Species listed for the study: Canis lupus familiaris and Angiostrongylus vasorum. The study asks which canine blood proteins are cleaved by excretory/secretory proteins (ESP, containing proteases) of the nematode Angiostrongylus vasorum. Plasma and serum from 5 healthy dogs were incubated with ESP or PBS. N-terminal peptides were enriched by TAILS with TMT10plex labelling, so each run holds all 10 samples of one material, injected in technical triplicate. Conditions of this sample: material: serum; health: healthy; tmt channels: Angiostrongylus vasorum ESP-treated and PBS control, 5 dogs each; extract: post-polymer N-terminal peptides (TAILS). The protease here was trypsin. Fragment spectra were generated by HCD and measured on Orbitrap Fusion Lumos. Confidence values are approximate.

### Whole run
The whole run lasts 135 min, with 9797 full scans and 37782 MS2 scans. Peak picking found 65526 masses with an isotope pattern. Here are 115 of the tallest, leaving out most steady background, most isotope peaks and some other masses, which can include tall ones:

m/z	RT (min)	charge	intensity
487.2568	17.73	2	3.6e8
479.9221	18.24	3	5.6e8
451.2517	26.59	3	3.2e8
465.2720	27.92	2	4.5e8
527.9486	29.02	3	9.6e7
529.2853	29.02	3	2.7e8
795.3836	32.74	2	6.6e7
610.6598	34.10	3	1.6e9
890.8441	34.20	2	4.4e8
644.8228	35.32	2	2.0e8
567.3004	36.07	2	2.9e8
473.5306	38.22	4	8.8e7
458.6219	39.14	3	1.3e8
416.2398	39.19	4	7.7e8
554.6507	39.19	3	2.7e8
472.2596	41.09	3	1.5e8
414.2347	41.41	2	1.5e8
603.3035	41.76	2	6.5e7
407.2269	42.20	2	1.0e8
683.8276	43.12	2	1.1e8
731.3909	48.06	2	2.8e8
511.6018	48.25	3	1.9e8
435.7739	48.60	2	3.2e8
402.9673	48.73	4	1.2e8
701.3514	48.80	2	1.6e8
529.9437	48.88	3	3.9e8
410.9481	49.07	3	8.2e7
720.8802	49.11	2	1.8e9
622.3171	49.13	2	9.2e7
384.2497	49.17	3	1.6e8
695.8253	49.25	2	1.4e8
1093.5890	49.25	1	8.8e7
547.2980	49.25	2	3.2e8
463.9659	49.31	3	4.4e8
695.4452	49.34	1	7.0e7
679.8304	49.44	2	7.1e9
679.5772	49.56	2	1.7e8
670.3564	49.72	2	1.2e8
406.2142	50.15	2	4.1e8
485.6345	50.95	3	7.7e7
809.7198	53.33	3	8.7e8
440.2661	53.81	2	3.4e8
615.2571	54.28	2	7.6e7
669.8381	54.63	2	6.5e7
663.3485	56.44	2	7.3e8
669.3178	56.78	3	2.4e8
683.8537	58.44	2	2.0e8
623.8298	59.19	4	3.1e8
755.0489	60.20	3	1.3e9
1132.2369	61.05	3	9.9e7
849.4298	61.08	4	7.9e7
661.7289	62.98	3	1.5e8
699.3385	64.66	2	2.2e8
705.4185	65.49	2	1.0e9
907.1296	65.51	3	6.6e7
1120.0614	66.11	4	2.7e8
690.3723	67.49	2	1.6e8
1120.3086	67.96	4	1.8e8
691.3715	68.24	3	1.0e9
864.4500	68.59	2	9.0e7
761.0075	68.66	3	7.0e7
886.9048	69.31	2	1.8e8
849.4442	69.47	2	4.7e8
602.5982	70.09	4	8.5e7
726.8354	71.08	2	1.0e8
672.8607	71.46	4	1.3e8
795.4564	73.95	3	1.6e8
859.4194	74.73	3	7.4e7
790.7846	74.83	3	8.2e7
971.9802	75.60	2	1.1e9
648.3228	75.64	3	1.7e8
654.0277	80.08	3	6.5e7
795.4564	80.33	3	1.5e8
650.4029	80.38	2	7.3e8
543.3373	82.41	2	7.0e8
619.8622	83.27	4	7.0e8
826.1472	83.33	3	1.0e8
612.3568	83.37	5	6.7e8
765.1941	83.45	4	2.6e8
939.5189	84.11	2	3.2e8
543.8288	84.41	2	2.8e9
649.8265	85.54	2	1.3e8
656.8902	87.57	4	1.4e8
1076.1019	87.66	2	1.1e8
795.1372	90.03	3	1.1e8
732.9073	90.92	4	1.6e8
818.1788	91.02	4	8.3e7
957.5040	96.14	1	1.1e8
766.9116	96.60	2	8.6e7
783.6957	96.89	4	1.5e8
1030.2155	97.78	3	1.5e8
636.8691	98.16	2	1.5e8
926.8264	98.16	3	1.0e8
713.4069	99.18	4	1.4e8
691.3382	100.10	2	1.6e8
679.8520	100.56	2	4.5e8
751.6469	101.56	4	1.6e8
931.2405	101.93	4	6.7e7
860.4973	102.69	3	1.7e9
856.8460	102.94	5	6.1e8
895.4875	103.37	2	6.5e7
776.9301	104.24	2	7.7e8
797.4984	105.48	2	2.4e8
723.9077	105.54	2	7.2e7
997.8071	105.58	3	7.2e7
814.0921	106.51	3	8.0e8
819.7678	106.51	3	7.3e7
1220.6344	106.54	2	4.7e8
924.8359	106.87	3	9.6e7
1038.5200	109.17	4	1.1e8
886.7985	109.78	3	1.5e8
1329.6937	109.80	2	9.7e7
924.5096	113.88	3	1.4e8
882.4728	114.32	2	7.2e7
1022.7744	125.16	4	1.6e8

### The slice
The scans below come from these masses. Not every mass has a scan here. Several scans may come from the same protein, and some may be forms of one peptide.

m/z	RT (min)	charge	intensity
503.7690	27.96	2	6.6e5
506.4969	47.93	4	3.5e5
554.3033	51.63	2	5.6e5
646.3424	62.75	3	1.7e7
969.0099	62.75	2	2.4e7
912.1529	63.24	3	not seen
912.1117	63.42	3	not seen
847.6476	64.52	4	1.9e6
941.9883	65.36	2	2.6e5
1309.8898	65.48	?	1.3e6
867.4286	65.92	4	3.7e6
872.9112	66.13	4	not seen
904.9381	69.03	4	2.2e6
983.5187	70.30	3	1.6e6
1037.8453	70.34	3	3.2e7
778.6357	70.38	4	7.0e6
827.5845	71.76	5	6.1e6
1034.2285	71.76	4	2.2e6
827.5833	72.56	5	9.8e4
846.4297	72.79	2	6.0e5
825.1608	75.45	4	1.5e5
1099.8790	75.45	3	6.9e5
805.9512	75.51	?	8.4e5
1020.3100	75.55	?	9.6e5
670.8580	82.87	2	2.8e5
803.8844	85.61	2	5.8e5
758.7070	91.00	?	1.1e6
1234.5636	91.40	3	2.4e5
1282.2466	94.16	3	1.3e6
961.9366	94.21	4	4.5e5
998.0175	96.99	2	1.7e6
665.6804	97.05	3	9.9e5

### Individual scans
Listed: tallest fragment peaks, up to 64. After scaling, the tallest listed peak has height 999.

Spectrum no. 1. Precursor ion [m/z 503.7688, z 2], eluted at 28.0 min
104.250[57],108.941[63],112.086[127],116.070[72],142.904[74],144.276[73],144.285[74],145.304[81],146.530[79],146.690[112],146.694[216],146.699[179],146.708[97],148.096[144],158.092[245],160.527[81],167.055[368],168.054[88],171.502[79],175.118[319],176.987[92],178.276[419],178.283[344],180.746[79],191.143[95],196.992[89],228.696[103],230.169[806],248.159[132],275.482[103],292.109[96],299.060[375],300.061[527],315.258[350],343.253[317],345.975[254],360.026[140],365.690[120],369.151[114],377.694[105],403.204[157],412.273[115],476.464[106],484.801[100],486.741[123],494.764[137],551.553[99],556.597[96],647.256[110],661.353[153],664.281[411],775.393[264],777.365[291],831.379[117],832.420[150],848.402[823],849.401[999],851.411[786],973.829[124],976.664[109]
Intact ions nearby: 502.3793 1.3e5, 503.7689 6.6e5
ID: (tmt)-IC(cam)TGNGR (0.95)
Protein: Fibronectin (FN1, Q28275, Canis lupus)
Peak identities: 112.086 -> imm(R-NH3), 158.092 -> y1-NH3, 175.118 -> y1, 230.169 -> intact tag, 315.258 -> a1, 343.253 -> b1, 403.204 -> y4, 494.764 -> p-H2O^2+, 647.256 -> y6-NH3, 661.353 -> b4, 664.281 -> y6, 775.393 -> b5, 832.420 -> b6

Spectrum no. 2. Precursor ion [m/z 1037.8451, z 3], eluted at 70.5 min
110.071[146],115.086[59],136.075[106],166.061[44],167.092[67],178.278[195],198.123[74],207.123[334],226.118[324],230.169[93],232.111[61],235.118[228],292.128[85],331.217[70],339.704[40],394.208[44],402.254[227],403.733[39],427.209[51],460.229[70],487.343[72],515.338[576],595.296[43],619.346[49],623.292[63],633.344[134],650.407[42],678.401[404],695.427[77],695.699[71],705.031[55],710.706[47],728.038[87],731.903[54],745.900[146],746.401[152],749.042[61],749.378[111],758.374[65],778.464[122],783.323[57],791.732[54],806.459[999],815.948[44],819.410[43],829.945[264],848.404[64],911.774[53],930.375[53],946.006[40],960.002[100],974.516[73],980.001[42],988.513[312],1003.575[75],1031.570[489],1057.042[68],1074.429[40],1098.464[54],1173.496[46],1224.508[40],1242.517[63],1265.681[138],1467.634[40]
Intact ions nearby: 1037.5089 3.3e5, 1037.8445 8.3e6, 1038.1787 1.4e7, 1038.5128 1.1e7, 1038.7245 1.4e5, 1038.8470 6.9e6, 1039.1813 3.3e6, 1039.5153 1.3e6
ID: (tmt)-TAIYQPQPHPQPAPYGHC(cam)VTDSGVVY (0.90)
Protein: Fibronectin (FN1, Q28275, Canis lupus)
Peak identities: 110.071 -> imm(H), 136.075 -> imm(Y), 198.123 -> internal QP-CO, 207.123 -> internal PH-CO, 226.118 -> internal QP, 230.169 -> intact tag, 235.118 -> internal PH, 292.128 -> internal YQ, 331.217 -> b1, 394.208 -> internal PQPA, 402.254 -> b2, 460.229 -> internal PQPH, 487.343 -> a3, 515.338 -> b3, 623.292 -> internal PAPYGH, 633.344 -> b9^2+, 650.407 -> a4, 678.401 -> b4, 745.900 -> b11^2+, 746.401 -> b11^2+ isotope, 778.464 -> a5, 806.459 -> b5, 829.945 -> b13^2+, 960.002 -> b15^2+, 980.001 -> b16-NH3^2+, 988.513 -> b16^2+, 1003.575 -> a7, 1031.570 -> b7, 1057.042 -> b17^2+, 1265.681 -> b9

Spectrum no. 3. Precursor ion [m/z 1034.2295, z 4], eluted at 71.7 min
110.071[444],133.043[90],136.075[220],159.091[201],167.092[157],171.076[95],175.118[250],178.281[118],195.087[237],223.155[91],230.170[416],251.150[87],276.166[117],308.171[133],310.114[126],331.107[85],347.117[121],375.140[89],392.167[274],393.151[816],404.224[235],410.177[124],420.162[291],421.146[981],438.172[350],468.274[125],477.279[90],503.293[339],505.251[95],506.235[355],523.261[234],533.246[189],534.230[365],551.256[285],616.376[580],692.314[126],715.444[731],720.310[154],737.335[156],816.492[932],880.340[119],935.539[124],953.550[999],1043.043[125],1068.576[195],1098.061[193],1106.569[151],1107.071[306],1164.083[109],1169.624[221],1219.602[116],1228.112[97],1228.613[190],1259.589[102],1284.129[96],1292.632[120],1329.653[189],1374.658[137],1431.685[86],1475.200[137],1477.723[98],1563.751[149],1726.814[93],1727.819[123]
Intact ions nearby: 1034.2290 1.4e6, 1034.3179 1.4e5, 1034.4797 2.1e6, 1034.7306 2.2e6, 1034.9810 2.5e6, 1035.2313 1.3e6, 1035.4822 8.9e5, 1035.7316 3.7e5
ID: QDGHLWC(cam)STTSNYEQDQK(tmt)YSFC(cam)TDHTVLVQTR (0.99)
Protein: Fibronectin (FN1, Q28275, Canis lupus)
Peak identities: 110.071 -> imm(H), 133.043 -> imm(C(cam)), 136.075 -> imm(Y), 159.091 -> imm(W), 167.092 -> internal GH-CO, 175.118 -> y1, 195.087 -> internal GH, 223.155 -> internal HL-CO, 230.170 -> intact tag, 251.150 -> internal HL, 276.166 -> y2, 308.171 -> internal GHL, 310.114 -> internal DGH, 347.117 -> internal WC(cam), 404.224 -> y3, 410.177 -> a4, 420.162 -> b4-H2O, 421.146 -> b4-NH3, 438.172 -> b4, 468.274 -> y8-H2O^2+, 477.279 -> y8^2+, 503.293 -> y4, 523.261 -> a5, 533.246 -> b5-H2O, 534.230 -> b5-NH3, 551.256 -> b5, 616.376 -> y5, 715.444 -> y6, 720.310 -> b6-NH3, 737.335 -> b6, 816.492 -> y7, 880.340 -> b7-NH3, 935.539 -> y8-H2O, 953.550 -> y8, 1068.576 -> y9, 1098.061 -> y16-NH3^2+, 1106.569 -> y16^2+, 1107.071 -> y16^2+ isotope, 1164.083 -> y17^2+, 1169.624 -> y10, 1219.602 -> y18-NH3^2+, 1228.112 -> y18^2+, 1228.613 -> y18^2+ isotope, 1284.129 -> y19-NH3^2+, 1292.632 -> y19^2+, 1329.653 -> y11, 1563.751 -> y13, 1726.814 -> y14, 1727.819 -> y14 isotope

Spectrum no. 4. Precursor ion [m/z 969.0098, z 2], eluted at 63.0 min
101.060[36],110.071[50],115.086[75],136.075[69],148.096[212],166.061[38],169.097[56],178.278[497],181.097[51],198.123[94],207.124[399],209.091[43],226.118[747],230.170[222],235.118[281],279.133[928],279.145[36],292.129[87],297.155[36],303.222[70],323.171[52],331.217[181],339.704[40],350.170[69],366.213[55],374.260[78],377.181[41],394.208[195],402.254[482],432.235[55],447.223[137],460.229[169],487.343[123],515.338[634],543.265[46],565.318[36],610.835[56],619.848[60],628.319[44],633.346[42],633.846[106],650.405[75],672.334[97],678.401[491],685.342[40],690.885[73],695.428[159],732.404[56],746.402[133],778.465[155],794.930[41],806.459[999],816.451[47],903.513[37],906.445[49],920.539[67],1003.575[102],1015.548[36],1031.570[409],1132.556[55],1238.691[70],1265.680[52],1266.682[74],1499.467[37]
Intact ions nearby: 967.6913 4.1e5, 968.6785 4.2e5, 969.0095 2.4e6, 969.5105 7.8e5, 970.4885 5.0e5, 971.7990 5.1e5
Against scan 2, the neutral mass is about 1174.51 Da lighter. The peaks in common include scan 2's b1, b2, b3, b4, b5, b7, b9 and b9^2+.
ID: (tmt)-TAIYQPQPHPQPAPY (0.99)
Protein: Fibronectin (FN1, Q28275, Canis lupus)
Peak identities: 110.071 -> imm(H), 136.075 -> imm(Y), 169.097 -> internal PA, 198.123 -> internal QP-CO, 207.124 -> internal PH-CO, 226.118 -> internal QP, 230.170 -> intact tag, 235.118 -> internal PH, 279.133 -> y2, 292.129 -> internal YQ, 297.155 -> internal QPA, 303.222 -> a1, 323.171 -> internal PQP, 331.217 -> b1, 350.170 -> y3, 374.260 -> a2, 394.208 -> internal PQPA, 402.254 -> b2, 447.223 -> y4, 460.229 -> internal PQPH, 487.343 -> a3, 515.338 -> b3, 628.319 -> internal PHPQPA, 633.346 -> b9^2+, 650.405 -> a4, 672.334 -> y6, 678.401 -> b4, 685.342 -> internal PQPHPQ, 778.465 -> a5, 806.459 -> b5, 903.513 -> b6, 906.445 -> y8, 1003.575 -> a7, 1031.570 -> b7, 1265.680 -> b9, 1266.682 -> b9 isotope

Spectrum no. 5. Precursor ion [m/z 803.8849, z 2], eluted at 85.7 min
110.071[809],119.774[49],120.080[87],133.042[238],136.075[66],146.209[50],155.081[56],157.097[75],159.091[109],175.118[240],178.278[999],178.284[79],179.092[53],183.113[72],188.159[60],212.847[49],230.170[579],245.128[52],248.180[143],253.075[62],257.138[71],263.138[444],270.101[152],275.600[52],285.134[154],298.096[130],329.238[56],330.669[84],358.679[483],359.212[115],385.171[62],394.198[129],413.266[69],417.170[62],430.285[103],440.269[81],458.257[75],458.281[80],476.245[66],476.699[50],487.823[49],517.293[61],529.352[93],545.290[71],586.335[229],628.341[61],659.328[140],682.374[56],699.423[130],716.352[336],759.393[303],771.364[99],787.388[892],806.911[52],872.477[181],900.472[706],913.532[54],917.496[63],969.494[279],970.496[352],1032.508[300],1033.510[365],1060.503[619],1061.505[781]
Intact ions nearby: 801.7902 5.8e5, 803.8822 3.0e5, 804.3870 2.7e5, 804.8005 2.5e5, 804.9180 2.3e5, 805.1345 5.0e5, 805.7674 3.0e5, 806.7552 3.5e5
ID: (tmt)-GGNSNGALC(cam)HFPF (0.99)
Protein: Fibronectin (FN1, Q28275, Canis lupus)
Peak identities: 110.071 -> imm(H), 120.080 -> imm(F), 133.042 -> imm(C(cam)), 230.170 -> intact tag, 245.128 -> y2-H2O, 263.138 -> y2, 458.257 -> b3, 517.293 -> a4, 545.290 -> b4, 659.328 -> b5, 716.352 -> b6, 759.393 -> a7, 787.388 -> b7, 872.477 -> a8, 900.472 -> b8, 1032.508 -> a9, 1033.510 -> a9 isotope, 1060.503 -> b9, 1061.505 -> b9 isotope

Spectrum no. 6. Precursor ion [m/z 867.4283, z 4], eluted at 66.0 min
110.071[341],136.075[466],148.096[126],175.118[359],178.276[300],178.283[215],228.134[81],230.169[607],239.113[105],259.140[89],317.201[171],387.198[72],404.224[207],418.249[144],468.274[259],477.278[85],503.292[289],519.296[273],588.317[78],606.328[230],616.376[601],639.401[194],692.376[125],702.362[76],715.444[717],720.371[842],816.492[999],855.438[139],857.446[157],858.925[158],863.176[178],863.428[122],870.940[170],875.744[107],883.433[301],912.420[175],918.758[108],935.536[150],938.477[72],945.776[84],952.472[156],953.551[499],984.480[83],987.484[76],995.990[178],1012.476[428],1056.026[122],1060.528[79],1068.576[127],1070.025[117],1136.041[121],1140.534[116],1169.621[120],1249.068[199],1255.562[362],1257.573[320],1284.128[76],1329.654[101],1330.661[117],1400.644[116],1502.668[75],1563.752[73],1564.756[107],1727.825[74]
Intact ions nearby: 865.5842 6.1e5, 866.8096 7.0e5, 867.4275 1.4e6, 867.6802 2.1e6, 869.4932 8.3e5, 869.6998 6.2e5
Relative to scan 3, this peptide measures about 667.20 Da lighter. Shared peaks include scan 3's y6, y7, y8, y8^2+, y9, y10, y11 and y13.
ID: (tmt)-STTSNYEQDQK(tmt)YSFC(cam)TDHTVLVQTR (0.99)
Protein: Fibronectin (FN1, Q28275, Canis lupus)
Peak identities: 110.071 -> imm(H), 136.075 -> imm(Y), 175.118 -> y1, 228.134 -> internal VQ, 230.169 -> intact tag, 239.113 -> internal HT, 259.140 -> y2-NH3, 317.201 -> b1, 387.198 -> y3-NH3, 404.224 -> y3, 418.249 -> b2, 468.274 -> y8-H2O^2+, 477.278 -> y8^2+, 503.292 -> y4, 519.296 -> b3, 588.317 -> b4-H2O, 606.328 -> b4, 616.376 -> y5, 692.376 -> a5, 702.362 -> b5-H2O, 715.444 -> y6, 720.371 -> b5, 816.492 -> y7, 855.438 -> a6, 863.176 -> p-NH3^4+, 863.428 -> p-NH3^4+ isotope, 870.940 -> b11^2+, 883.433 -> b6, 935.536 -> y8-H2O, 952.472 -> b12^2+, 953.551 -> y8, 984.480 -> a7, 987.484 -> b13-NH3^2+, 995.990 -> b13^2+, 1012.476 -> b7, 1068.576 -> y9, 1140.534 -> b8, 1169.621 -> y10, 1249.068 -> b17-NH3^2+, 1255.562 -> b9, 1257.573 -> b17^2+, 1284.128 -> y19-NH3^2+, 1329.654 -> y11, 1330.661 -> y11 isotope, 1563.752 -> y13, 1564.756 -> y13 isotope

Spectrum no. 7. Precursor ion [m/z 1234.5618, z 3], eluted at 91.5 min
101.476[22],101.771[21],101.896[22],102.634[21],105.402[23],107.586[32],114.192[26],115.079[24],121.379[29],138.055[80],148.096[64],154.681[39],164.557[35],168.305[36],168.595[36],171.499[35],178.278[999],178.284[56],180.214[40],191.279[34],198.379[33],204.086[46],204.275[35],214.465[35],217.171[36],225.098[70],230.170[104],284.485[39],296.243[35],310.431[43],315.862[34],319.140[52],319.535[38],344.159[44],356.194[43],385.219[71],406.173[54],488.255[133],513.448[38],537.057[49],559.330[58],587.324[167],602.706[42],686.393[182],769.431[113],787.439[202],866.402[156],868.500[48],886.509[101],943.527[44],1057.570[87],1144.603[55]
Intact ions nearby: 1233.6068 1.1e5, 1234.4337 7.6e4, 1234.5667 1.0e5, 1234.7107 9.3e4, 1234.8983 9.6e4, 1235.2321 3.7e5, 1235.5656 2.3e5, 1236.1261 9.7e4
ID: (tmt)-EEVVTVGNSVDQGLNQPTDDSC(cam)FDPYTVSHY (0.90)
Protein: a variant or close relative of Fibronectin (FN1, Q28275, Canis lupus)
Peak identities: 230.170 -> intact tag, 319.140 -> y2, 356.194 -> internal LNQ, 406.173 -> y3, 488.255 -> b2, 559.330 -> a3, 587.324 -> b3, 686.393 -> b4, 769.431 -> b5-H2O, 787.439 -> b5, 866.402 -> y7, 868.500 -> b6-H2O, 886.509 -> b6, 943.527 -> b7, 1057.570 -> b8, 1144.603 -> b9

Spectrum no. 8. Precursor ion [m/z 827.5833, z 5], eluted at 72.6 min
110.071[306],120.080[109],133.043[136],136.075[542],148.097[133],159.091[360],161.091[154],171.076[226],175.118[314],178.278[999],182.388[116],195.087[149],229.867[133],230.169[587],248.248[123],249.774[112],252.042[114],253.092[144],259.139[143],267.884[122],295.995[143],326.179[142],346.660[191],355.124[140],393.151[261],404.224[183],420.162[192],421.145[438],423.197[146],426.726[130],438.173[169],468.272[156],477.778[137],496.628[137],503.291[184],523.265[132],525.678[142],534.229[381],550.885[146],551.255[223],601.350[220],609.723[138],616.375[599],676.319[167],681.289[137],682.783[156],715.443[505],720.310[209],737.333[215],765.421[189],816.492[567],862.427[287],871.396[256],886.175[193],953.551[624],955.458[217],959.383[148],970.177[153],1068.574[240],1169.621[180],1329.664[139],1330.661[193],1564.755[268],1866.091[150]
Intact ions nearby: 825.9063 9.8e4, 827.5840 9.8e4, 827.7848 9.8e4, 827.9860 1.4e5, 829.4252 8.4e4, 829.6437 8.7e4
The same neutral mass as scan 3, at another charge. Recurring here: scan 3's y4, y5, y6, y7, y8, y9, y10 and y11.
ID: QDGHLWC(cam)STTSNYEQDQK(tmt)YSFC(cam)TDHTVLVQTR (0.90)
Protein: Fibronectin (FN1, Q28275, Canis lupus)
Peak identities: 110.071 -> imm(H), 120.080 -> imm(F), 133.043 -> imm(C(cam)), 136.075 -> imm(Y), 159.091 -> imm(W), 175.118 -> y1, 195.087 -> internal GH, 230.169 -> intact tag, 253.092 -> internal DH, 259.139 -> y2-NH3, 404.224 -> y3, 420.162 -> b4-H2O, 421.145 -> b4-NH3, 423.197 -> internal DGHL, 438.173 -> b4, 468.272 -> y8-H2O^2+, 503.291 -> y4, 534.229 -> b5-NH3, 551.255 -> b5, 601.350 -> internal DQK(tmt), 616.375 -> y5, 715.443 -> y6, 720.310 -> b6-NH3, 737.333 -> b6, 816.492 -> y7, 953.551 -> y8, 1068.574 -> y9, 1169.621 -> y10, 1329.664 -> y11, 1330.661 -> y11 isotope

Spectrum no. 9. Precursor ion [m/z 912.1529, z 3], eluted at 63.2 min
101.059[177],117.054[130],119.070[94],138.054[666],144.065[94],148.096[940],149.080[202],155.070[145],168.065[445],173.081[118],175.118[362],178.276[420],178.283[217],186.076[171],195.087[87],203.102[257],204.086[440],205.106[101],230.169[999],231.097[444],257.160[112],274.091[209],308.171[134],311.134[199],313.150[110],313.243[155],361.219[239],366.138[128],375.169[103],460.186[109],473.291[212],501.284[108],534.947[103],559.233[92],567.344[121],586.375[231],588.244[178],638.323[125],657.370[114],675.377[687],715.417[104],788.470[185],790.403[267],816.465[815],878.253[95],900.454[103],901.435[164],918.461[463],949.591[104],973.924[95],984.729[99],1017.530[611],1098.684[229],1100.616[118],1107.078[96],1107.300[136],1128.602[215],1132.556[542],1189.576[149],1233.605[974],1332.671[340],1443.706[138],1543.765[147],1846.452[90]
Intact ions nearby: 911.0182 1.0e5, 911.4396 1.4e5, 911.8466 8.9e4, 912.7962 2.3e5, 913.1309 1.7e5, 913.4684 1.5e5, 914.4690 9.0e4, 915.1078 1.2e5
ID: (tmt)-IDK(tmt)PSQM(ox)QVTDVQDNSISVR (0.90)
Protein: a variant or close relative of Fibronectin (FN1, Q28275, Canis lupus)
Peak identities: 175.118 -> y1, 230.169 -> intact tag, 257.160 -> y2-NH3, 313.150 -> internal PSQ, 361.219 -> y3, 375.169 -> internal M(ox)QV, 460.186 -> internal PSQM(ox), 588.244 -> internal PSQM(ox)Q, 657.370 -> y6-H2O, 675.377 -> y6, 790.403 -> y7, 900.454 -> y8-H2O, 901.435 -> y8-NH3, 918.461 -> y8, 1017.530 -> y9, 1132.556 -> y10, 1233.605 -> y11, 1332.671 -> y12, 1443.706 -> y13-NH3, 1543.765 -> y14-CH4SO

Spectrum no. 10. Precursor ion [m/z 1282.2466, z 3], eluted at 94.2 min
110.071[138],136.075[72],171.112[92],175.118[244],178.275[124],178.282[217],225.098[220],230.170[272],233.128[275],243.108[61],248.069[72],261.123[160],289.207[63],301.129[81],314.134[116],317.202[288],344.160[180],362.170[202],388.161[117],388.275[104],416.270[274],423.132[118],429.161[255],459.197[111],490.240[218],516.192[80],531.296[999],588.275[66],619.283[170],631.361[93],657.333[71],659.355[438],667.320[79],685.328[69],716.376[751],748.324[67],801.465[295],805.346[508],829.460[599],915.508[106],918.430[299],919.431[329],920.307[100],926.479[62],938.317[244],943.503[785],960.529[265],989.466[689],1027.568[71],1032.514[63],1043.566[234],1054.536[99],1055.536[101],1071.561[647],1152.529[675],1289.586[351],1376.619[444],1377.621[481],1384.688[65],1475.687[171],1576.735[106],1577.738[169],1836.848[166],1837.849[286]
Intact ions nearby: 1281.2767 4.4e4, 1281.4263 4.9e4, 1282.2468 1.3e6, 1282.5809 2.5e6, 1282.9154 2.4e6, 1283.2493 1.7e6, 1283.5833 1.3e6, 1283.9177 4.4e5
ID: (tmt)-SVDQGLNQPTDDSC(cam)FDPYTVSHYAIGEEWER (0.99)
Protein: a variant or close relative of Fibronectin (FN1, Q28275, Canis lupus)
Peak identities: 110.071 -> imm(H), 136.075 -> imm(Y), 171.112 -> internal GL, 175.118 -> y1, 225.098 -> internal SH, 230.170 -> intact tag, 233.128 -> internal PY-CO, 243.108 -> internal NQ, 248.069 -> internal SC(cam), 261.123 -> internal PY, 289.207 -> a1, 301.129 -> internal HY, 314.134 -> internal PTD, 317.202 -> b1, 344.160 -> internal PYT-H2O, 362.170 -> internal PYT, 388.161 -> internal SHY, 388.275 -> a2, 416.270 -> b2, 423.132 -> internal C(cam)FD, 429.161 -> internal PTDD, 459.197 -> internal SHYA, 490.240 -> y3, 516.192 -> internal PTDDS, 531.296 -> b3, 619.283 -> y4, 631.361 -> a4, 659.355 -> b4, 685.328 -> internal PYTVSH, 716.376 -> b5, 748.324 -> y5, 801.465 -> a6, 805.346 -> y6, 829.460 -> b6, 915.508 -> a7, 918.430 -> y7, 919.431 -> y7 isotope, 926.479 -> b7-NH3, 943.503 -> b7, 989.466 -> y8, 1043.566 -> a8, 1054.536 -> b8-NH3, 1055.536 -> b8-NH3 isotope, 1071.561 -> b8, 1152.529 -> y9, 1289.586 -> y10, 1376.619 -> y11, 1377.621 -> y11 isotope, 1384.688 -> b11, 1475.687 -> y12, 1576.735 -> y13, 1577.738 -> y13 isotope, 1836.848 -> y15, 1837.849 -> y15 isotope

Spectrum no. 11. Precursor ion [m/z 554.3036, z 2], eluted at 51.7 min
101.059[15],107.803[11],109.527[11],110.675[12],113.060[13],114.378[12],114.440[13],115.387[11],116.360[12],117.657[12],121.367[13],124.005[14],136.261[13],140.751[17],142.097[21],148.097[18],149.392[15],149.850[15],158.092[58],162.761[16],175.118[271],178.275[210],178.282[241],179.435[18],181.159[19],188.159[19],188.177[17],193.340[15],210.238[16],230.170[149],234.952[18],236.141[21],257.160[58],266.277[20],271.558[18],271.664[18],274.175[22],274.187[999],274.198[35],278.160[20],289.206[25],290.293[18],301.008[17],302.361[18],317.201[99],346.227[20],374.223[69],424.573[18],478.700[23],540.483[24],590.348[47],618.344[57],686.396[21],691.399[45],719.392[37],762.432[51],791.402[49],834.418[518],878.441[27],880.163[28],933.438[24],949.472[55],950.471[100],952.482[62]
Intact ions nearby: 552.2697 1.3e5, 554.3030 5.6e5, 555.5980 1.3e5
ID: (tmt)-SGPFTDVR (0.98)
Protein: Fibronectin (FN1, Q28275, Canis lupus)
Peak identities: 158.092 -> y1-NH3, 175.118 -> y1, 230.170 -> intact tag, 257.160 -> y2-NH3, 274.187 -> y2, 289.206 -> a1, 317.201 -> b1, 346.227 -> a2, 374.223 -> b2, 590.348 -> a4, 618.344 -> b4, 691.399 -> a5, 719.392 -> b5, 791.402 -> y7, 834.418 -> b6

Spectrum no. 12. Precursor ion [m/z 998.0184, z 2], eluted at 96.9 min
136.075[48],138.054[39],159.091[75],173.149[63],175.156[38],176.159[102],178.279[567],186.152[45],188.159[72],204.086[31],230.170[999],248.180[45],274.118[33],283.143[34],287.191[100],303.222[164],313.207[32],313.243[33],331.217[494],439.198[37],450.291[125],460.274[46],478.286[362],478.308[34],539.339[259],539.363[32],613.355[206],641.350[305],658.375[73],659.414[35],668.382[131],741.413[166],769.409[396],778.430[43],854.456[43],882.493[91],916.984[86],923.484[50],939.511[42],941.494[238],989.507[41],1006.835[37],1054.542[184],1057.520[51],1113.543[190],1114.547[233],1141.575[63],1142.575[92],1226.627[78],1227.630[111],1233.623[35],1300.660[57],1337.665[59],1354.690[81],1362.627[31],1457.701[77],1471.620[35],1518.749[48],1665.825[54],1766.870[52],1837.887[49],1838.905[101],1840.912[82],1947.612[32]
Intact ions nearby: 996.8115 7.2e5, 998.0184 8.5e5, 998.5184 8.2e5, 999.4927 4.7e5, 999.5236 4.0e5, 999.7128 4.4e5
ID: (tmt)-TFYQIGDSWEK(tmt)Y (0.99)
Protein: Fibronectin (FN1, Q28275, Canis lupus)
Peak identities: 136.075 -> imm(Y), 159.091 -> imm(W), 230.170 -> intact tag, 274.118 -> internal SW, 303.222 -> a1, 331.217 -> b1, 439.198 -> internal FYQ, 450.291 -> a2, 460.274 -> b2-H2O, 478.286 -> b2, 539.339 -> y2, 613.355 -> a3, 641.350 -> b3, 668.382 -> y3, 741.413 -> a4, 769.409 -> b4, 854.456 -> y4, 882.493 -> b5, 923.484 -> y5-H2O, 939.511 -> b6, 941.494 -> y5, 989.507 -> p-NH3^2+, 1054.542 -> b7, 1113.543 -> y7, 1114.547 -> y7 isotope, 1141.575 -> b8, 1226.627 -> y8, 1227.630 -> y8 isotope, 1337.665 -> y9-NH3, 1354.690 -> y9

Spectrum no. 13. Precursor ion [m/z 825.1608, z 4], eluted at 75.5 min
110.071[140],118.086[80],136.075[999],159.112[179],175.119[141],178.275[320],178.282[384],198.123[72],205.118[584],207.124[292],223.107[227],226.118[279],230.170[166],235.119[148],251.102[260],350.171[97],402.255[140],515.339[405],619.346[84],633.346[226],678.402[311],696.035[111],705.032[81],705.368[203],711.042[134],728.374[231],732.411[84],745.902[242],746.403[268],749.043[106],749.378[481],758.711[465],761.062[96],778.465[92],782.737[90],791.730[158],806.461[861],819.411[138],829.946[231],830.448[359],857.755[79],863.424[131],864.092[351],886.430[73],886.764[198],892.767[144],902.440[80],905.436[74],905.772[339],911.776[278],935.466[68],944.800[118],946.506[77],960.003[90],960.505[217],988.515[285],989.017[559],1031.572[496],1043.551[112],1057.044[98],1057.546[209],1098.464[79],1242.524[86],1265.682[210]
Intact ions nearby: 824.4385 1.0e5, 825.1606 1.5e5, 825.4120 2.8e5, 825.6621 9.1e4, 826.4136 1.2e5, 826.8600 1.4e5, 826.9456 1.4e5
Compared with scan 2, this peptide measures about 186.10 Da heavier. The peaks in common include that scan's b7, b9, b9^2+, b11^2+, b13^2+, b15^2+, b16^2+ and b17^2+.
ID: (tmt)-TAIYQPQPHPQPAPYGHC(cam)VTDSGVVYSV (0.99)
Protein: Fibronectin (FN1, Q28275, Canis lupus)
Peak identities: 110.071 -> imm(H), 118.086 -> y1, 136.075 -> imm(Y), 205.118 -> y2, 230.170 -> intact tag, 350.171 -> y3-H2O, 402.255 -> b2, 515.339 -> b3, 633.346 -> b9^2+, 678.402 -> b4, 705.032 -> b17^3+, 705.368 -> b17^3+ isotope, 745.902 -> b11^2+, 746.403 -> b11^2+ isotope, 778.465 -> a5, 806.461 -> b5, 829.946 -> b13^2+, 830.448 -> b13^2+ isotope, 863.424 -> b21^3+, 960.003 -> b15^2+, 988.515 -> b16^2+, 989.017 -> b16^2+ isotope, 1031.572 -> b7, 1057.044 -> b17^2+, 1057.546 -> b17^2+ isotope, 1265.682 -> b9

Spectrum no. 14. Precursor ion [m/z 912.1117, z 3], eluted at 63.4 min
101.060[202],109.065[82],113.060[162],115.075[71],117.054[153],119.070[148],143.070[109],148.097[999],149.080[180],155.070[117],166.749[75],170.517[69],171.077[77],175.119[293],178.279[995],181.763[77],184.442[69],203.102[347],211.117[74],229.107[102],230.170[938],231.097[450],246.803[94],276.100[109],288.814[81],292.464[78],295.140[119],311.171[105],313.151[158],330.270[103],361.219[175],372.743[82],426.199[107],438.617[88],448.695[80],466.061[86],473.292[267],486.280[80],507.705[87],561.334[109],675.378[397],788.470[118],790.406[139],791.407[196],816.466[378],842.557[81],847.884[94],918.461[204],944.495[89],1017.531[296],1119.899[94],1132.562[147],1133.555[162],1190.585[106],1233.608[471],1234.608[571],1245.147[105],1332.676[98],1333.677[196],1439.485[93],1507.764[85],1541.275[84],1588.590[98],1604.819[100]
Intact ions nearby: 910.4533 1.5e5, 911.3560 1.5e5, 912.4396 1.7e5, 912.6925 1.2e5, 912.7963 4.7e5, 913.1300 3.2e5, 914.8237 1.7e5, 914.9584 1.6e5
Same precursor as scan 9 and at about the same time. A modification may sit on another residue here, which would move the fragments between the two sites. Recurring here: scan 9's y3, y6, y7, y8, y9, y10, y11 and y12.
ID: (tmt)-EIDK(succ)PSQM(ox)QVTDVQDNSISVR (0.90)
Protein: a variant or close relative of Fibronectin (FN1, Q28275, Canis lupus)
Peak identities: 175.119 -> y1, 230.170 -> intact tag, 361.219 -> y3, 561.334 -> y5, 675.378 -> y6, 790.406 -> y7, 918.461 -> y8, 1017.531 -> y9, 1132.562 -> y10, 1233.608 -> y11, 1234.608 -> y11 isotope, 1332.676 -> y12

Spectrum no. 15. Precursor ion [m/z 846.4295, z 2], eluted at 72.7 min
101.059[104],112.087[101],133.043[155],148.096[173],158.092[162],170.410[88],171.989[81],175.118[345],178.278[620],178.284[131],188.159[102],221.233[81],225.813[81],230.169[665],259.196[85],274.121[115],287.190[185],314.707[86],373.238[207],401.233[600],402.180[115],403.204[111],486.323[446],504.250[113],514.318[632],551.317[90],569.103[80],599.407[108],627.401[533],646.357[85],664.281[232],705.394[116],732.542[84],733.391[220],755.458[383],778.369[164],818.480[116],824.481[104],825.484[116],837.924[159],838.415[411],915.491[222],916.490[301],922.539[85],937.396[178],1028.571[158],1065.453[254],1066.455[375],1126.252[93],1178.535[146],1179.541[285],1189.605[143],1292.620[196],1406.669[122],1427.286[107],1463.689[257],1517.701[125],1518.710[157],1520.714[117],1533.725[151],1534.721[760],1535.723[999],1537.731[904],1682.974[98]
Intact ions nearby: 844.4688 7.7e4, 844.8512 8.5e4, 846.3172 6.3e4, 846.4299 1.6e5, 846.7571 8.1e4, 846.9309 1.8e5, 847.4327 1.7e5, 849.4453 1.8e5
Compared with scan 1, the neutral mass is about 685.32 Da heavier. Shared peaks include that scan's y1, y4 and y6. Shifted by that mass: that scan's b1 to 1028.571 (b7 here).
ID: (tmt)-GNLLQC(cam)IC(cam)TGNGR (0.99)
Protein: Fibronectin (FN1, Q28275, Canis lupus)
Peak identities: 112.087 -> imm(R-NH3), 133.043 -> imm(C(cam)), 158.092 -> y1-NH3, 175.118 -> y1, 230.169 -> intact tag, 259.196 -> a1, 287.190 -> b1, 373.238 -> a2, 401.233 -> b2, 402.180 -> internal LQC(cam), 403.204 -> y4, 486.323 -> a3, 504.250 -> y5, 514.318 -> b3, 599.407 -> a4, 627.401 -> b4, 664.281 -> y6, 755.458 -> b5, 915.491 -> b6, 937.396 -> y8, 1028.571 -> b7, 1065.453 -> y9, 1178.535 -> y10

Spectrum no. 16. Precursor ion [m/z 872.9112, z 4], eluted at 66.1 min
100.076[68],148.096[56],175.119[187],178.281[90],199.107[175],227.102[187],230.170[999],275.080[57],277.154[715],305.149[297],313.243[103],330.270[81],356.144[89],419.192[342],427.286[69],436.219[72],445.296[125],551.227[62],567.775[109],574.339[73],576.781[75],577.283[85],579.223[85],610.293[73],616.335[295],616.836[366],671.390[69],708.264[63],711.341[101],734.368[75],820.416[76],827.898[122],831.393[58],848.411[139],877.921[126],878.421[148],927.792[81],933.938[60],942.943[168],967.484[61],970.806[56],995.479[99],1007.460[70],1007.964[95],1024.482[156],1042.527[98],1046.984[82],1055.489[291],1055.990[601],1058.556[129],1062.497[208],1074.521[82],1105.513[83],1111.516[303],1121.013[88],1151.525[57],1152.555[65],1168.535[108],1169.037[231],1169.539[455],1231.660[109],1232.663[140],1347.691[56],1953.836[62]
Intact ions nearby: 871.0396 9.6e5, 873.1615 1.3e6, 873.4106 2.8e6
ID: (tmt)-GFNC(cam)ESK(succ)PEPEETC(cam)FDK(tmt)YTGNTYR selected as M+1 (0.40)
Protein: Fibronectin (FN1, Q28275, Canis lupus), if the peptide is right
Peak identities: 175.119 -> y1, 230.170 -> intact tag, 610.293 -> y5, 616.335 -> y8^2+, 616.836 -> y8^2+ isotope, 711.341 -> y6, 877.921 -> y12^2+, 878.421 -> y12^2+ isotope, 1046.984 -> y15-NH3^2+, 1055.489 -> y15^2+, 1055.990 -> y15^2+ isotope, 1168.535 -> y17^2+, 1169.037 -> y17^2+ isotope, 1169.539 -> y17^2+ 2nd isotope, 1231.660 -> y8, 1232.663 -> y8 isotope

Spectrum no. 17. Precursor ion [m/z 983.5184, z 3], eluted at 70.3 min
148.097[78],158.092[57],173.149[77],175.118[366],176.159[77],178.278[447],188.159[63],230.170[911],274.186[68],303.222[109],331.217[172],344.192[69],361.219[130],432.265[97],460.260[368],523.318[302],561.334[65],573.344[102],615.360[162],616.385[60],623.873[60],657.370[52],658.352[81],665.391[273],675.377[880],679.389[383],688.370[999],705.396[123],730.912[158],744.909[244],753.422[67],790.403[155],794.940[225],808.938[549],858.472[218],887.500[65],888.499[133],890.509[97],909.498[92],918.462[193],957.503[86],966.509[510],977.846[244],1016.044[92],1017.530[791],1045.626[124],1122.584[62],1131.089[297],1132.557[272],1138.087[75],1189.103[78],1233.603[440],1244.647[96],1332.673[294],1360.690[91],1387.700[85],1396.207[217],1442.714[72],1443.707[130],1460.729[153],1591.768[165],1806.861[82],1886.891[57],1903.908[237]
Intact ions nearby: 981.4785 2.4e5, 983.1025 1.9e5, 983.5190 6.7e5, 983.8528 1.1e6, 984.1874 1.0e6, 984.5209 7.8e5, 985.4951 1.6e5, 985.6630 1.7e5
Relative to scan 9, the neutral mass is about 214.10 Da heavier. The peaks in common include that scan's y3, y6, y7, y8, y9, y10, y11 and y12.
ID: (tmt)-TEIDK(tmt)PSQMQVTDVQDNSISVR (0.99)
Protein: a variant or close relative of Fibronectin (FN1, Q28275, Canis lupus)
Peak identities: 158.092 -> y1-NH3, 175.118 -> y1, 230.170 -> intact tag, 274.186 -> y2, 303.222 -> a1, 331.217 -> b1, 344.192 -> y3-NH3, 361.219 -> y3, 432.265 -> a2, 460.260 -> b2, 523.318 -> b5^2+, 561.334 -> y5, 573.344 -> b3, 615.360 -> b7^2+, 657.370 -> y6-H2O, 658.352 -> y6-NH3, 675.377 -> y6, 679.389 -> b8^2+, 688.370 -> b4, 744.909 -> b9^2+, 790.403 -> y7, 808.938 -> b10^2+, 858.472 -> b11^2+, 918.462 -> y8, 957.503 -> b13-H2O^2+, 966.509 -> b13^2+, 977.846 -> p-NH3^3+, 1016.044 -> b14^2+, 1017.530 -> y9, 1045.626 -> b5, 1122.584 -> y18-NH3^2+, 1131.089 -> y18^2+, 1132.557 -> y10, 1233.603 -> y11, 1332.673 -> y12, 1442.714 -> y13-H2O, 1443.707 -> y13-NH3, 1460.729 -> y13, 1591.768 -> y14, 1806.861 -> y16, 1886.891 -> y17-NH3, 1903.908 -> y17

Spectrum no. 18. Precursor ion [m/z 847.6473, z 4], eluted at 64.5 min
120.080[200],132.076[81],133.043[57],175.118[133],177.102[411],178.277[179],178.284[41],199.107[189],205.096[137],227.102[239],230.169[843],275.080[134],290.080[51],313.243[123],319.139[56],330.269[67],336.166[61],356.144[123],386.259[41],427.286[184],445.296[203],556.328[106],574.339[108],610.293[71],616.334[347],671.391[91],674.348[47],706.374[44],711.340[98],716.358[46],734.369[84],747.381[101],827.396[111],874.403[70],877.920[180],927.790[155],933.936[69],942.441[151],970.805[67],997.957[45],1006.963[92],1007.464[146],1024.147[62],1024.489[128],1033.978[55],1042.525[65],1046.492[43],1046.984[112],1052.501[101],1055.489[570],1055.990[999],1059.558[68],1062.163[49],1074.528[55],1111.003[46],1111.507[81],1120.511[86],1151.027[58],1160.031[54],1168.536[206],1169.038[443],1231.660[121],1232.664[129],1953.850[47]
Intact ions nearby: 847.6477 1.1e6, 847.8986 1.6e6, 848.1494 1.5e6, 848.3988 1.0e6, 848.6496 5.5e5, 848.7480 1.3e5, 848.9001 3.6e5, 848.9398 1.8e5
ID: GFNC(cam)ESK(tmt)PEPEETC(cam)FDK(tmt)YTGNTYR (0.99)
Protein: Fibronectin (FN1, Q28275, Canis lupus)
Peak identities: 120.080 -> imm(F), 133.043 -> imm(C(cam)), 175.118 -> y1, 177.102 -> a2, 205.096 -> b2, 230.169 -> intact tag, 319.139 -> b3, 356.144 -> internal EPE, 556.328 -> internal ESK(tmt)-H2O, 574.339 -> internal ESK(tmt), 610.293 -> y5, 616.334 -> y8^2+, 671.391 -> internal ESK(tmt)P, 711.340 -> y6, 734.369 -> internal C(cam)ESK(tmt), 747.381 -> y10^2+, 827.396 -> y11^2+, 874.403 -> y7, 877.920 -> y12^2+, 933.936 -> y13-NH3^2+, 942.441 -> y13^2+, 997.957 -> y14-H2O^2+, 1006.963 -> y14^2+, 1007.464 -> y14^2+ isotope, 1046.492 -> y15-H2O^2+, 1046.984 -> y15-NH3^2+, 1052.501 -> b7, 1055.489 -> y15^2+, 1055.990 -> y15^2+ isotope, 1111.003 -> y16-H2O^2+, 1111.507 -> y16-H2O^2+ isotope, 1160.031 -> y17-NH3^2+, 1168.536 -> y17^2+, 1169.038 -> y17^2+ isotope, 1231.660 -> y8, 1232.664 -> y8 isotope

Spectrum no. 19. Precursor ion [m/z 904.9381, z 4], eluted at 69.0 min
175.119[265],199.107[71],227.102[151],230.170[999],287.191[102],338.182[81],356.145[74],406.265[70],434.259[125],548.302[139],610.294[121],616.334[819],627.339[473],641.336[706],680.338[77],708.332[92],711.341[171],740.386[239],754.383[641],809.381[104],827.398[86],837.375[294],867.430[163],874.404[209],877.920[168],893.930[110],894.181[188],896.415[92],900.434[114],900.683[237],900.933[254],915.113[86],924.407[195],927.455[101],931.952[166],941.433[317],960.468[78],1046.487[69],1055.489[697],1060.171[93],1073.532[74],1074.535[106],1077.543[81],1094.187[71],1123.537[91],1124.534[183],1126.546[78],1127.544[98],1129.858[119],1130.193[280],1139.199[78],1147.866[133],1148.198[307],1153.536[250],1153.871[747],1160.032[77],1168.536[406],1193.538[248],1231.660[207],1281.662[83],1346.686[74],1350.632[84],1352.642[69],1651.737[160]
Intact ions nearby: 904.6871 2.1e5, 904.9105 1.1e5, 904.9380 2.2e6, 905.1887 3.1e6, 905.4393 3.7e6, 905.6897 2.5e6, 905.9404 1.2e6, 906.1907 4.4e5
Relative to scan 18, the neutral mass is about 229.16 Da heavier. Shared peaks include that scan's y6, y7, y8, y8^2+, y11^2+, y12^2+, y15^2+ and y17^2+. Moved by the same mass: scan 18's b2 to 434.259, b3 to 548.302, b7 to 1281.662.
ID: (tmt)-GFNC(cam)ESK(tmt)PEPEETC(cam)FDK(tmt)YTGNTYR (0.99)
Protein: Fibronectin (FN1, Q28275, Canis lupus)
Peak identities: 175.119 -> y1, 199.107 -> internal PE-CO, 227.102 -> internal PE, 230.170 -> intact tag, 287.191 -> b1, 338.182 -> y2, 356.145 -> internal EPE, 406.265 -> a2, 434.259 -> b2, 548.302 -> b3, 610.294 -> y5, 616.334 -> y8^2+, 641.336 -> b7^2+, 680.338 -> a4, 708.332 -> b4, 711.341 -> y6, 754.383 -> b9^2+, 809.381 -> a5, 827.398 -> y11^2+, 837.375 -> b5, 867.430 -> b11^2+, 874.404 -> y7, 877.920 -> y12^2+, 896.415 -> a6, 900.434 -> p-H2O^4+, 900.683 -> p-NH3^4+, 900.933 -> p-NH3^4+ isotope, 915.113 -> b17^3+, 924.407 -> b6, 927.455 -> y19^3+, 931.952 -> b12^2+, 1046.487 -> y15-H2O^2+, 1055.489 -> y15^2+, 1060.171 -> b21^3+, 1148.198 -> b23^3+, 1160.032 -> y17-NH3^2+, 1168.536 -> y17^2+, 1193.538 -> b16^2+, 1231.660 -> y8, 1281.662 -> b7, 1346.686 -> y9

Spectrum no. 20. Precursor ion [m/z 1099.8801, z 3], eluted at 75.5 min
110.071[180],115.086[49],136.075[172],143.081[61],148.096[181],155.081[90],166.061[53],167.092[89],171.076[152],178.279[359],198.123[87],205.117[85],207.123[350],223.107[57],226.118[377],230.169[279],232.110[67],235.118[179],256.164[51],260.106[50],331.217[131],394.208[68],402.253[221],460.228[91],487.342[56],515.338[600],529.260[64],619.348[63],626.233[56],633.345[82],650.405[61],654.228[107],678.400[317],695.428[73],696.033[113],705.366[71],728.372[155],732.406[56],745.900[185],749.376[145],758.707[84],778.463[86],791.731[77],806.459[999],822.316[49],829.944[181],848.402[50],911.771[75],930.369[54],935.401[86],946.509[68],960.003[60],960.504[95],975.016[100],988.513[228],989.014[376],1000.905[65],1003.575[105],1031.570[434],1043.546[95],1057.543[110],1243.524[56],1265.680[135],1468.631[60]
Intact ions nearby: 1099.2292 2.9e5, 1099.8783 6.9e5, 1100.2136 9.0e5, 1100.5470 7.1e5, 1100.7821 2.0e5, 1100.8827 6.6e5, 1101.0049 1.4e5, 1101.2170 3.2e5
Same neutral mass as scan 13, in a different charge state and at about the same time. The peaks in common include that scan's b7, b9, b9^2+, b11^2+, b13^2+, b15^2+, b16^2+ and y2.
ID: (tmt)-TAIYQPQPHPQPAPYGHC(cam)VTDSGVVYSV (0.90)
Protein: Fibronectin (FN1, Q28275, Canis lupus)
Peak identities: 110.071 -> imm(H), 136.075 -> imm(Y), 198.123 -> internal QP-CO, 205.117 -> y2, 207.123 -> internal PH-CO, 226.118 -> internal QP, 230.169 -> intact tag, 232.110 -> internal C(cam)V-CO, 235.118 -> internal PH, 256.164 -> internal GVV, 260.106 -> internal C(cam)V, 331.217 -> b1, 394.208 -> internal PQPA, 402.253 -> b2, 460.228 -> internal PQPH, 487.342 -> a3, 515.338 -> b3, 633.345 -> b9^2+, 650.405 -> a4, 678.400 -> b4, 745.900 -> b11^2+, 778.463 -> a5, 806.459 -> b5, 829.944 -> b13^2+, 960.003 -> b15^2+, 960.504 -> b15^2+ isotope, 988.513 -> b16^2+, 989.014 -> b16^2+ isotope, 1003.575 -> a7, 1031.570 -> b7, 1265.680 -> b9

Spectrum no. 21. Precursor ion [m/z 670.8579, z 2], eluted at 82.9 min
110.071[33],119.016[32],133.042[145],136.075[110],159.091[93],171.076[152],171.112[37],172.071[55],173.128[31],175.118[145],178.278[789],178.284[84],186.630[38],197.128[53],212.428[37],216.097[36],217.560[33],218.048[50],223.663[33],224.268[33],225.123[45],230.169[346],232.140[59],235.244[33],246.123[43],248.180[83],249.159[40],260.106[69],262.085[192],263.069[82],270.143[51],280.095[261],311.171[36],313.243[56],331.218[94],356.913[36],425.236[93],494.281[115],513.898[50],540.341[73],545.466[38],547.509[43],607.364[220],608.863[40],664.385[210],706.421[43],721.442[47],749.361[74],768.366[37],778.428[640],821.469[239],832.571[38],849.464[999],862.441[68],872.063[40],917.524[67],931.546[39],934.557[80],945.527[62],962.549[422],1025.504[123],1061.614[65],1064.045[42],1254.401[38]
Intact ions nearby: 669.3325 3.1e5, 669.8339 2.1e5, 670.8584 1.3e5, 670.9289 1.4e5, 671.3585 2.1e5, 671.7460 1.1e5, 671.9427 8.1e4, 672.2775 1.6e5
ID: (tmt)-TYLGNALVC(cam)T (0.99)
Protein: Fibronectin (FN1, Q28275, Canis lupus)
Peak identities: 133.042 -> imm(C(cam)), 136.075 -> imm(Y), 171.112 -> internal LG, 172.071 -> internal GN, 230.169 -> intact tag, 260.106 -> internal VC(cam), 262.085 -> y2-H2O, 280.095 -> y2, 331.218 -> b1, 494.281 -> b2, 607.364 -> b3, 664.385 -> b4, 778.428 -> b5, 821.469 -> a6, 849.464 -> b6, 934.557 -> a7, 945.527 -> b7-NH3, 962.549 -> b7, 1061.614 -> b8

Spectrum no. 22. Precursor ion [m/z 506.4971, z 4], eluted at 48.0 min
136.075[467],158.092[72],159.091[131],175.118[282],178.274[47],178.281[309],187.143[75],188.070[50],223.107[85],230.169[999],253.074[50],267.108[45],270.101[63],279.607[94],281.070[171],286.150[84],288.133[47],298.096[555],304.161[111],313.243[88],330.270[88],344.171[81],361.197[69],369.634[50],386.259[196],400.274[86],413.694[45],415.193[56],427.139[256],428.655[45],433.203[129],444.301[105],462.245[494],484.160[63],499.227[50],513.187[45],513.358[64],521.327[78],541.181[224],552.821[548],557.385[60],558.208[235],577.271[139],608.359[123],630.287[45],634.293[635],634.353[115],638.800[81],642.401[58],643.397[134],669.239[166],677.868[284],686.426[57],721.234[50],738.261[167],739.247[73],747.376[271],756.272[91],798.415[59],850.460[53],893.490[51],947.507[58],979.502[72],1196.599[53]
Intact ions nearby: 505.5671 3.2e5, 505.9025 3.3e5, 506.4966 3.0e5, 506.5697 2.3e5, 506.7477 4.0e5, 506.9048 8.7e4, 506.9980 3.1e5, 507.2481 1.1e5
ID: C(cam)HEGGQSYK(tmt)IGDTWR (0.99)
Protein: Fibronectin (FN1, Q28275, Canis lupus)
Peak identities: 136.075 -> imm(Y), 158.092 -> y1-NH3, 159.091 -> imm(W), 175.118 -> y1, 230.169 -> intact tag, 267.108 -> internal HE, 270.101 -> a2, 288.133 -> internal TW, 298.096 -> b2, 344.171 -> y2-NH3, 361.197 -> y2, 369.634 -> b7-H2O^2+, 427.139 -> b3, 462.245 -> y3, 484.160 -> b4, 513.187 -> a5, 521.327 -> internal YK(tmt), 541.181 -> b5, 552.821 -> y7^2+, 577.271 -> y4, 608.359 -> internal SYK(tmt), 630.287 -> b9-NH3^2+, 634.293 -> y5, 634.353 -> y8^2+, 638.800 -> b9^2+, 643.397 -> internal K(tmt)IGD, 669.239 -> b6, 677.868 -> y9^2+, 738.261 -> b7-H2O, 739.247 -> b7-NH3, 747.376 -> y6, 756.272 -> b7

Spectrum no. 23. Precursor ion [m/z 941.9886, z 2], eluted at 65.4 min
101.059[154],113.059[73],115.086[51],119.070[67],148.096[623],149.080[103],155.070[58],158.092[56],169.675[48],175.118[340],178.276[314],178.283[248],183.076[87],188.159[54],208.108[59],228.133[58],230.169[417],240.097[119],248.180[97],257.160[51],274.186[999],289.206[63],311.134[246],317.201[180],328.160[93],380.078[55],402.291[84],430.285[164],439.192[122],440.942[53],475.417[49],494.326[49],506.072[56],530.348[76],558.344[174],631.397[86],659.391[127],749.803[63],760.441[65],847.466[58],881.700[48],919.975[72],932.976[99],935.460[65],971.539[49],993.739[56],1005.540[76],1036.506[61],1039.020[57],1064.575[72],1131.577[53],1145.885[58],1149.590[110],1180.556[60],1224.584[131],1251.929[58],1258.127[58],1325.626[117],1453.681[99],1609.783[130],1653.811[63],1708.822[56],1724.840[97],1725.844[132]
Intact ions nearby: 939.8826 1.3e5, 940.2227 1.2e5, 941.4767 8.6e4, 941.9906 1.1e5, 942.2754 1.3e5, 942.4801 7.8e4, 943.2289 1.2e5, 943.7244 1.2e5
Against scan 11, this peptide measures about 775.37 Da heavier. The peaks in common include scan 11's b1, y1 and y2. Moved by the same mass: scan 11's b2 to 1149.590 (b10 here), b6 to 1609.783 (b14 here).
ID: (tmt)-SLQTTSTGSGPFTDVR (0.99)
Protein: Fibronectin (FN1, Q28275, Canis lupus)
Peak identities: 158.092 -> y1-NH3, 175.118 -> y1, 230.169 -> intact tag, 257.160 -> y2-NH3, 274.186 -> y2, 289.206 -> a1, 317.201 -> b1, 402.291 -> a2, 430.285 -> b2, 530.348 -> a3, 558.344 -> b3, 631.397 -> a4, 659.391 -> b4, 760.441 -> b5, 847.466 -> b6, 932.976 -> p-H2O^2+, 935.460 -> y9, 1005.540 -> b8, 1036.506 -> y10, 1131.577 -> b10-H2O, 1149.590 -> b10, 1224.584 -> y12, 1325.626 -> y13, 1453.681 -> y14, 1609.783 -> b14

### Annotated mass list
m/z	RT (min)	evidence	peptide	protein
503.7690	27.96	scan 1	(tmt)-IC(cam)TGNGR	FN1
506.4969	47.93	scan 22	C(cam)HEGGQSYK(tmt)IGDTWR	FN1
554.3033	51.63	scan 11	(tmt)-SGPFTDVR	FN1
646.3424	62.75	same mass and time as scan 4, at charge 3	(tmt)-TAIYQPQPHPQPAPY	FN1
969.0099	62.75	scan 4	(tmt)-TAIYQPQPHPQPAPY	FN1
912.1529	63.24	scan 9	(tmt)-IDK(tmt)PSQM(ox)QVTDVQDNSISVR	a variant or close relative of FN1
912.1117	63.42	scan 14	(tmt)-EIDK(succ)PSQM(ox)QVTDVQDNSISVR	a variant or close relative of FN1
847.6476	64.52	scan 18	GFNC(cam)ESK(tmt)PEPEETC(cam)FDK(tmt)YTGNTYR	FN1
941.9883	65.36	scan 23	(tmt)-SLQTTSTGSGPFTDVR	FN1
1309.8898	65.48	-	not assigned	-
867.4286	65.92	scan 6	(tmt)-STTSNYEQDQK(tmt)YSFC(cam)TDHTVLVQTR	FN1
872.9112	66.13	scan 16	(tmt)-GFNC(cam)ESK(succ)PEPEETC(cam)FDK(tmt)YTGNTYR selected as M+1 (only a guess)	FN1, if the peptide is right
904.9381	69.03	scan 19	(tmt)-GFNC(cam)ESK(tmt)PEPEETC(cam)FDK(tmt)YTGNTYR	FN1
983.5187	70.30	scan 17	(tmt)-TEIDK(tmt)PSQMQVTDVQDNSISVR	a variant or close relative of FN1
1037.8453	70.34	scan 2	(tmt)-TAIYQPQPHPQPAPYGHC(cam)VTDSGVVY	FN1
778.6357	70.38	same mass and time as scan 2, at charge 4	(tmt)-TAIYQPQPHPQPAPYGHC(cam)VTDSGVVY	FN1
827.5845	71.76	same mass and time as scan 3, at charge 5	QDGHLWC(cam)STTSNYEQDQK(tmt)YSFC(cam)TDHTVLVQTR	FN1
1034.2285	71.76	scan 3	QDGHLWC(cam)STTSNYEQDQK(tmt)YSFC(cam)TDHTVLVQTR	FN1
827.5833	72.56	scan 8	QDGHLWC(cam)STTSNYEQDQK(tmt)YSFC(cam)TDHTVLVQTR	FN1
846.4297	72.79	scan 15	(tmt)-GNLLQC(cam)IC(cam)TGNGR	FN1
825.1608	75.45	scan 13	(tmt)-TAIYQPQPHPQPAPYGHC(cam)VTDSGVVYSV	FN1
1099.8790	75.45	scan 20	(tmt)-TAIYQPQPHPQPAPYGHC(cam)VTDSGVVYSV	FN1
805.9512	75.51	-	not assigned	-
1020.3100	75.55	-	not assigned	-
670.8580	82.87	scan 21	(tmt)-TYLGNALVC(cam)T	FN1
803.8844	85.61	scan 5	(tmt)-GGNSNGALC(cam)HFPF	FN1
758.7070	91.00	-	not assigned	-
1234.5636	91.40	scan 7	(tmt)-EEVVTVGNSVDQGLNQPTDDSC(cam)FDPYTVSHY	a variant or close relative of FN1
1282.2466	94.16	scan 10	(tmt)-SVDQGLNQPTDDSC(cam)FDPYTVSHYAIGEEWER	a variant or close relative of FN1
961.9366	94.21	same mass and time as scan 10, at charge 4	(tmt)-SVDQGLNQPTDDSC(cam)FDPYTVSHYAIGEEWER	a variant or close relative of FN1
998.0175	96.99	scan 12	(tmt)-TFYQIGDSWEK(tmt)Y	FN1
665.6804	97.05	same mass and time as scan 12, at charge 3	(tmt)-TFYQIGDSWEK(tmt)Y	FN1

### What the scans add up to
- Scans 1, 2, 3, 4, 5, 6, 7, 8, 9, 10, 11, 12, 13, 14, 15, 17, 18, 19, 20, 21, 22 and 23: 19 peptides of Fibronectin (FN1, Q28275, Canis lupus) or of its close relatives. Scan 16 may belong here too.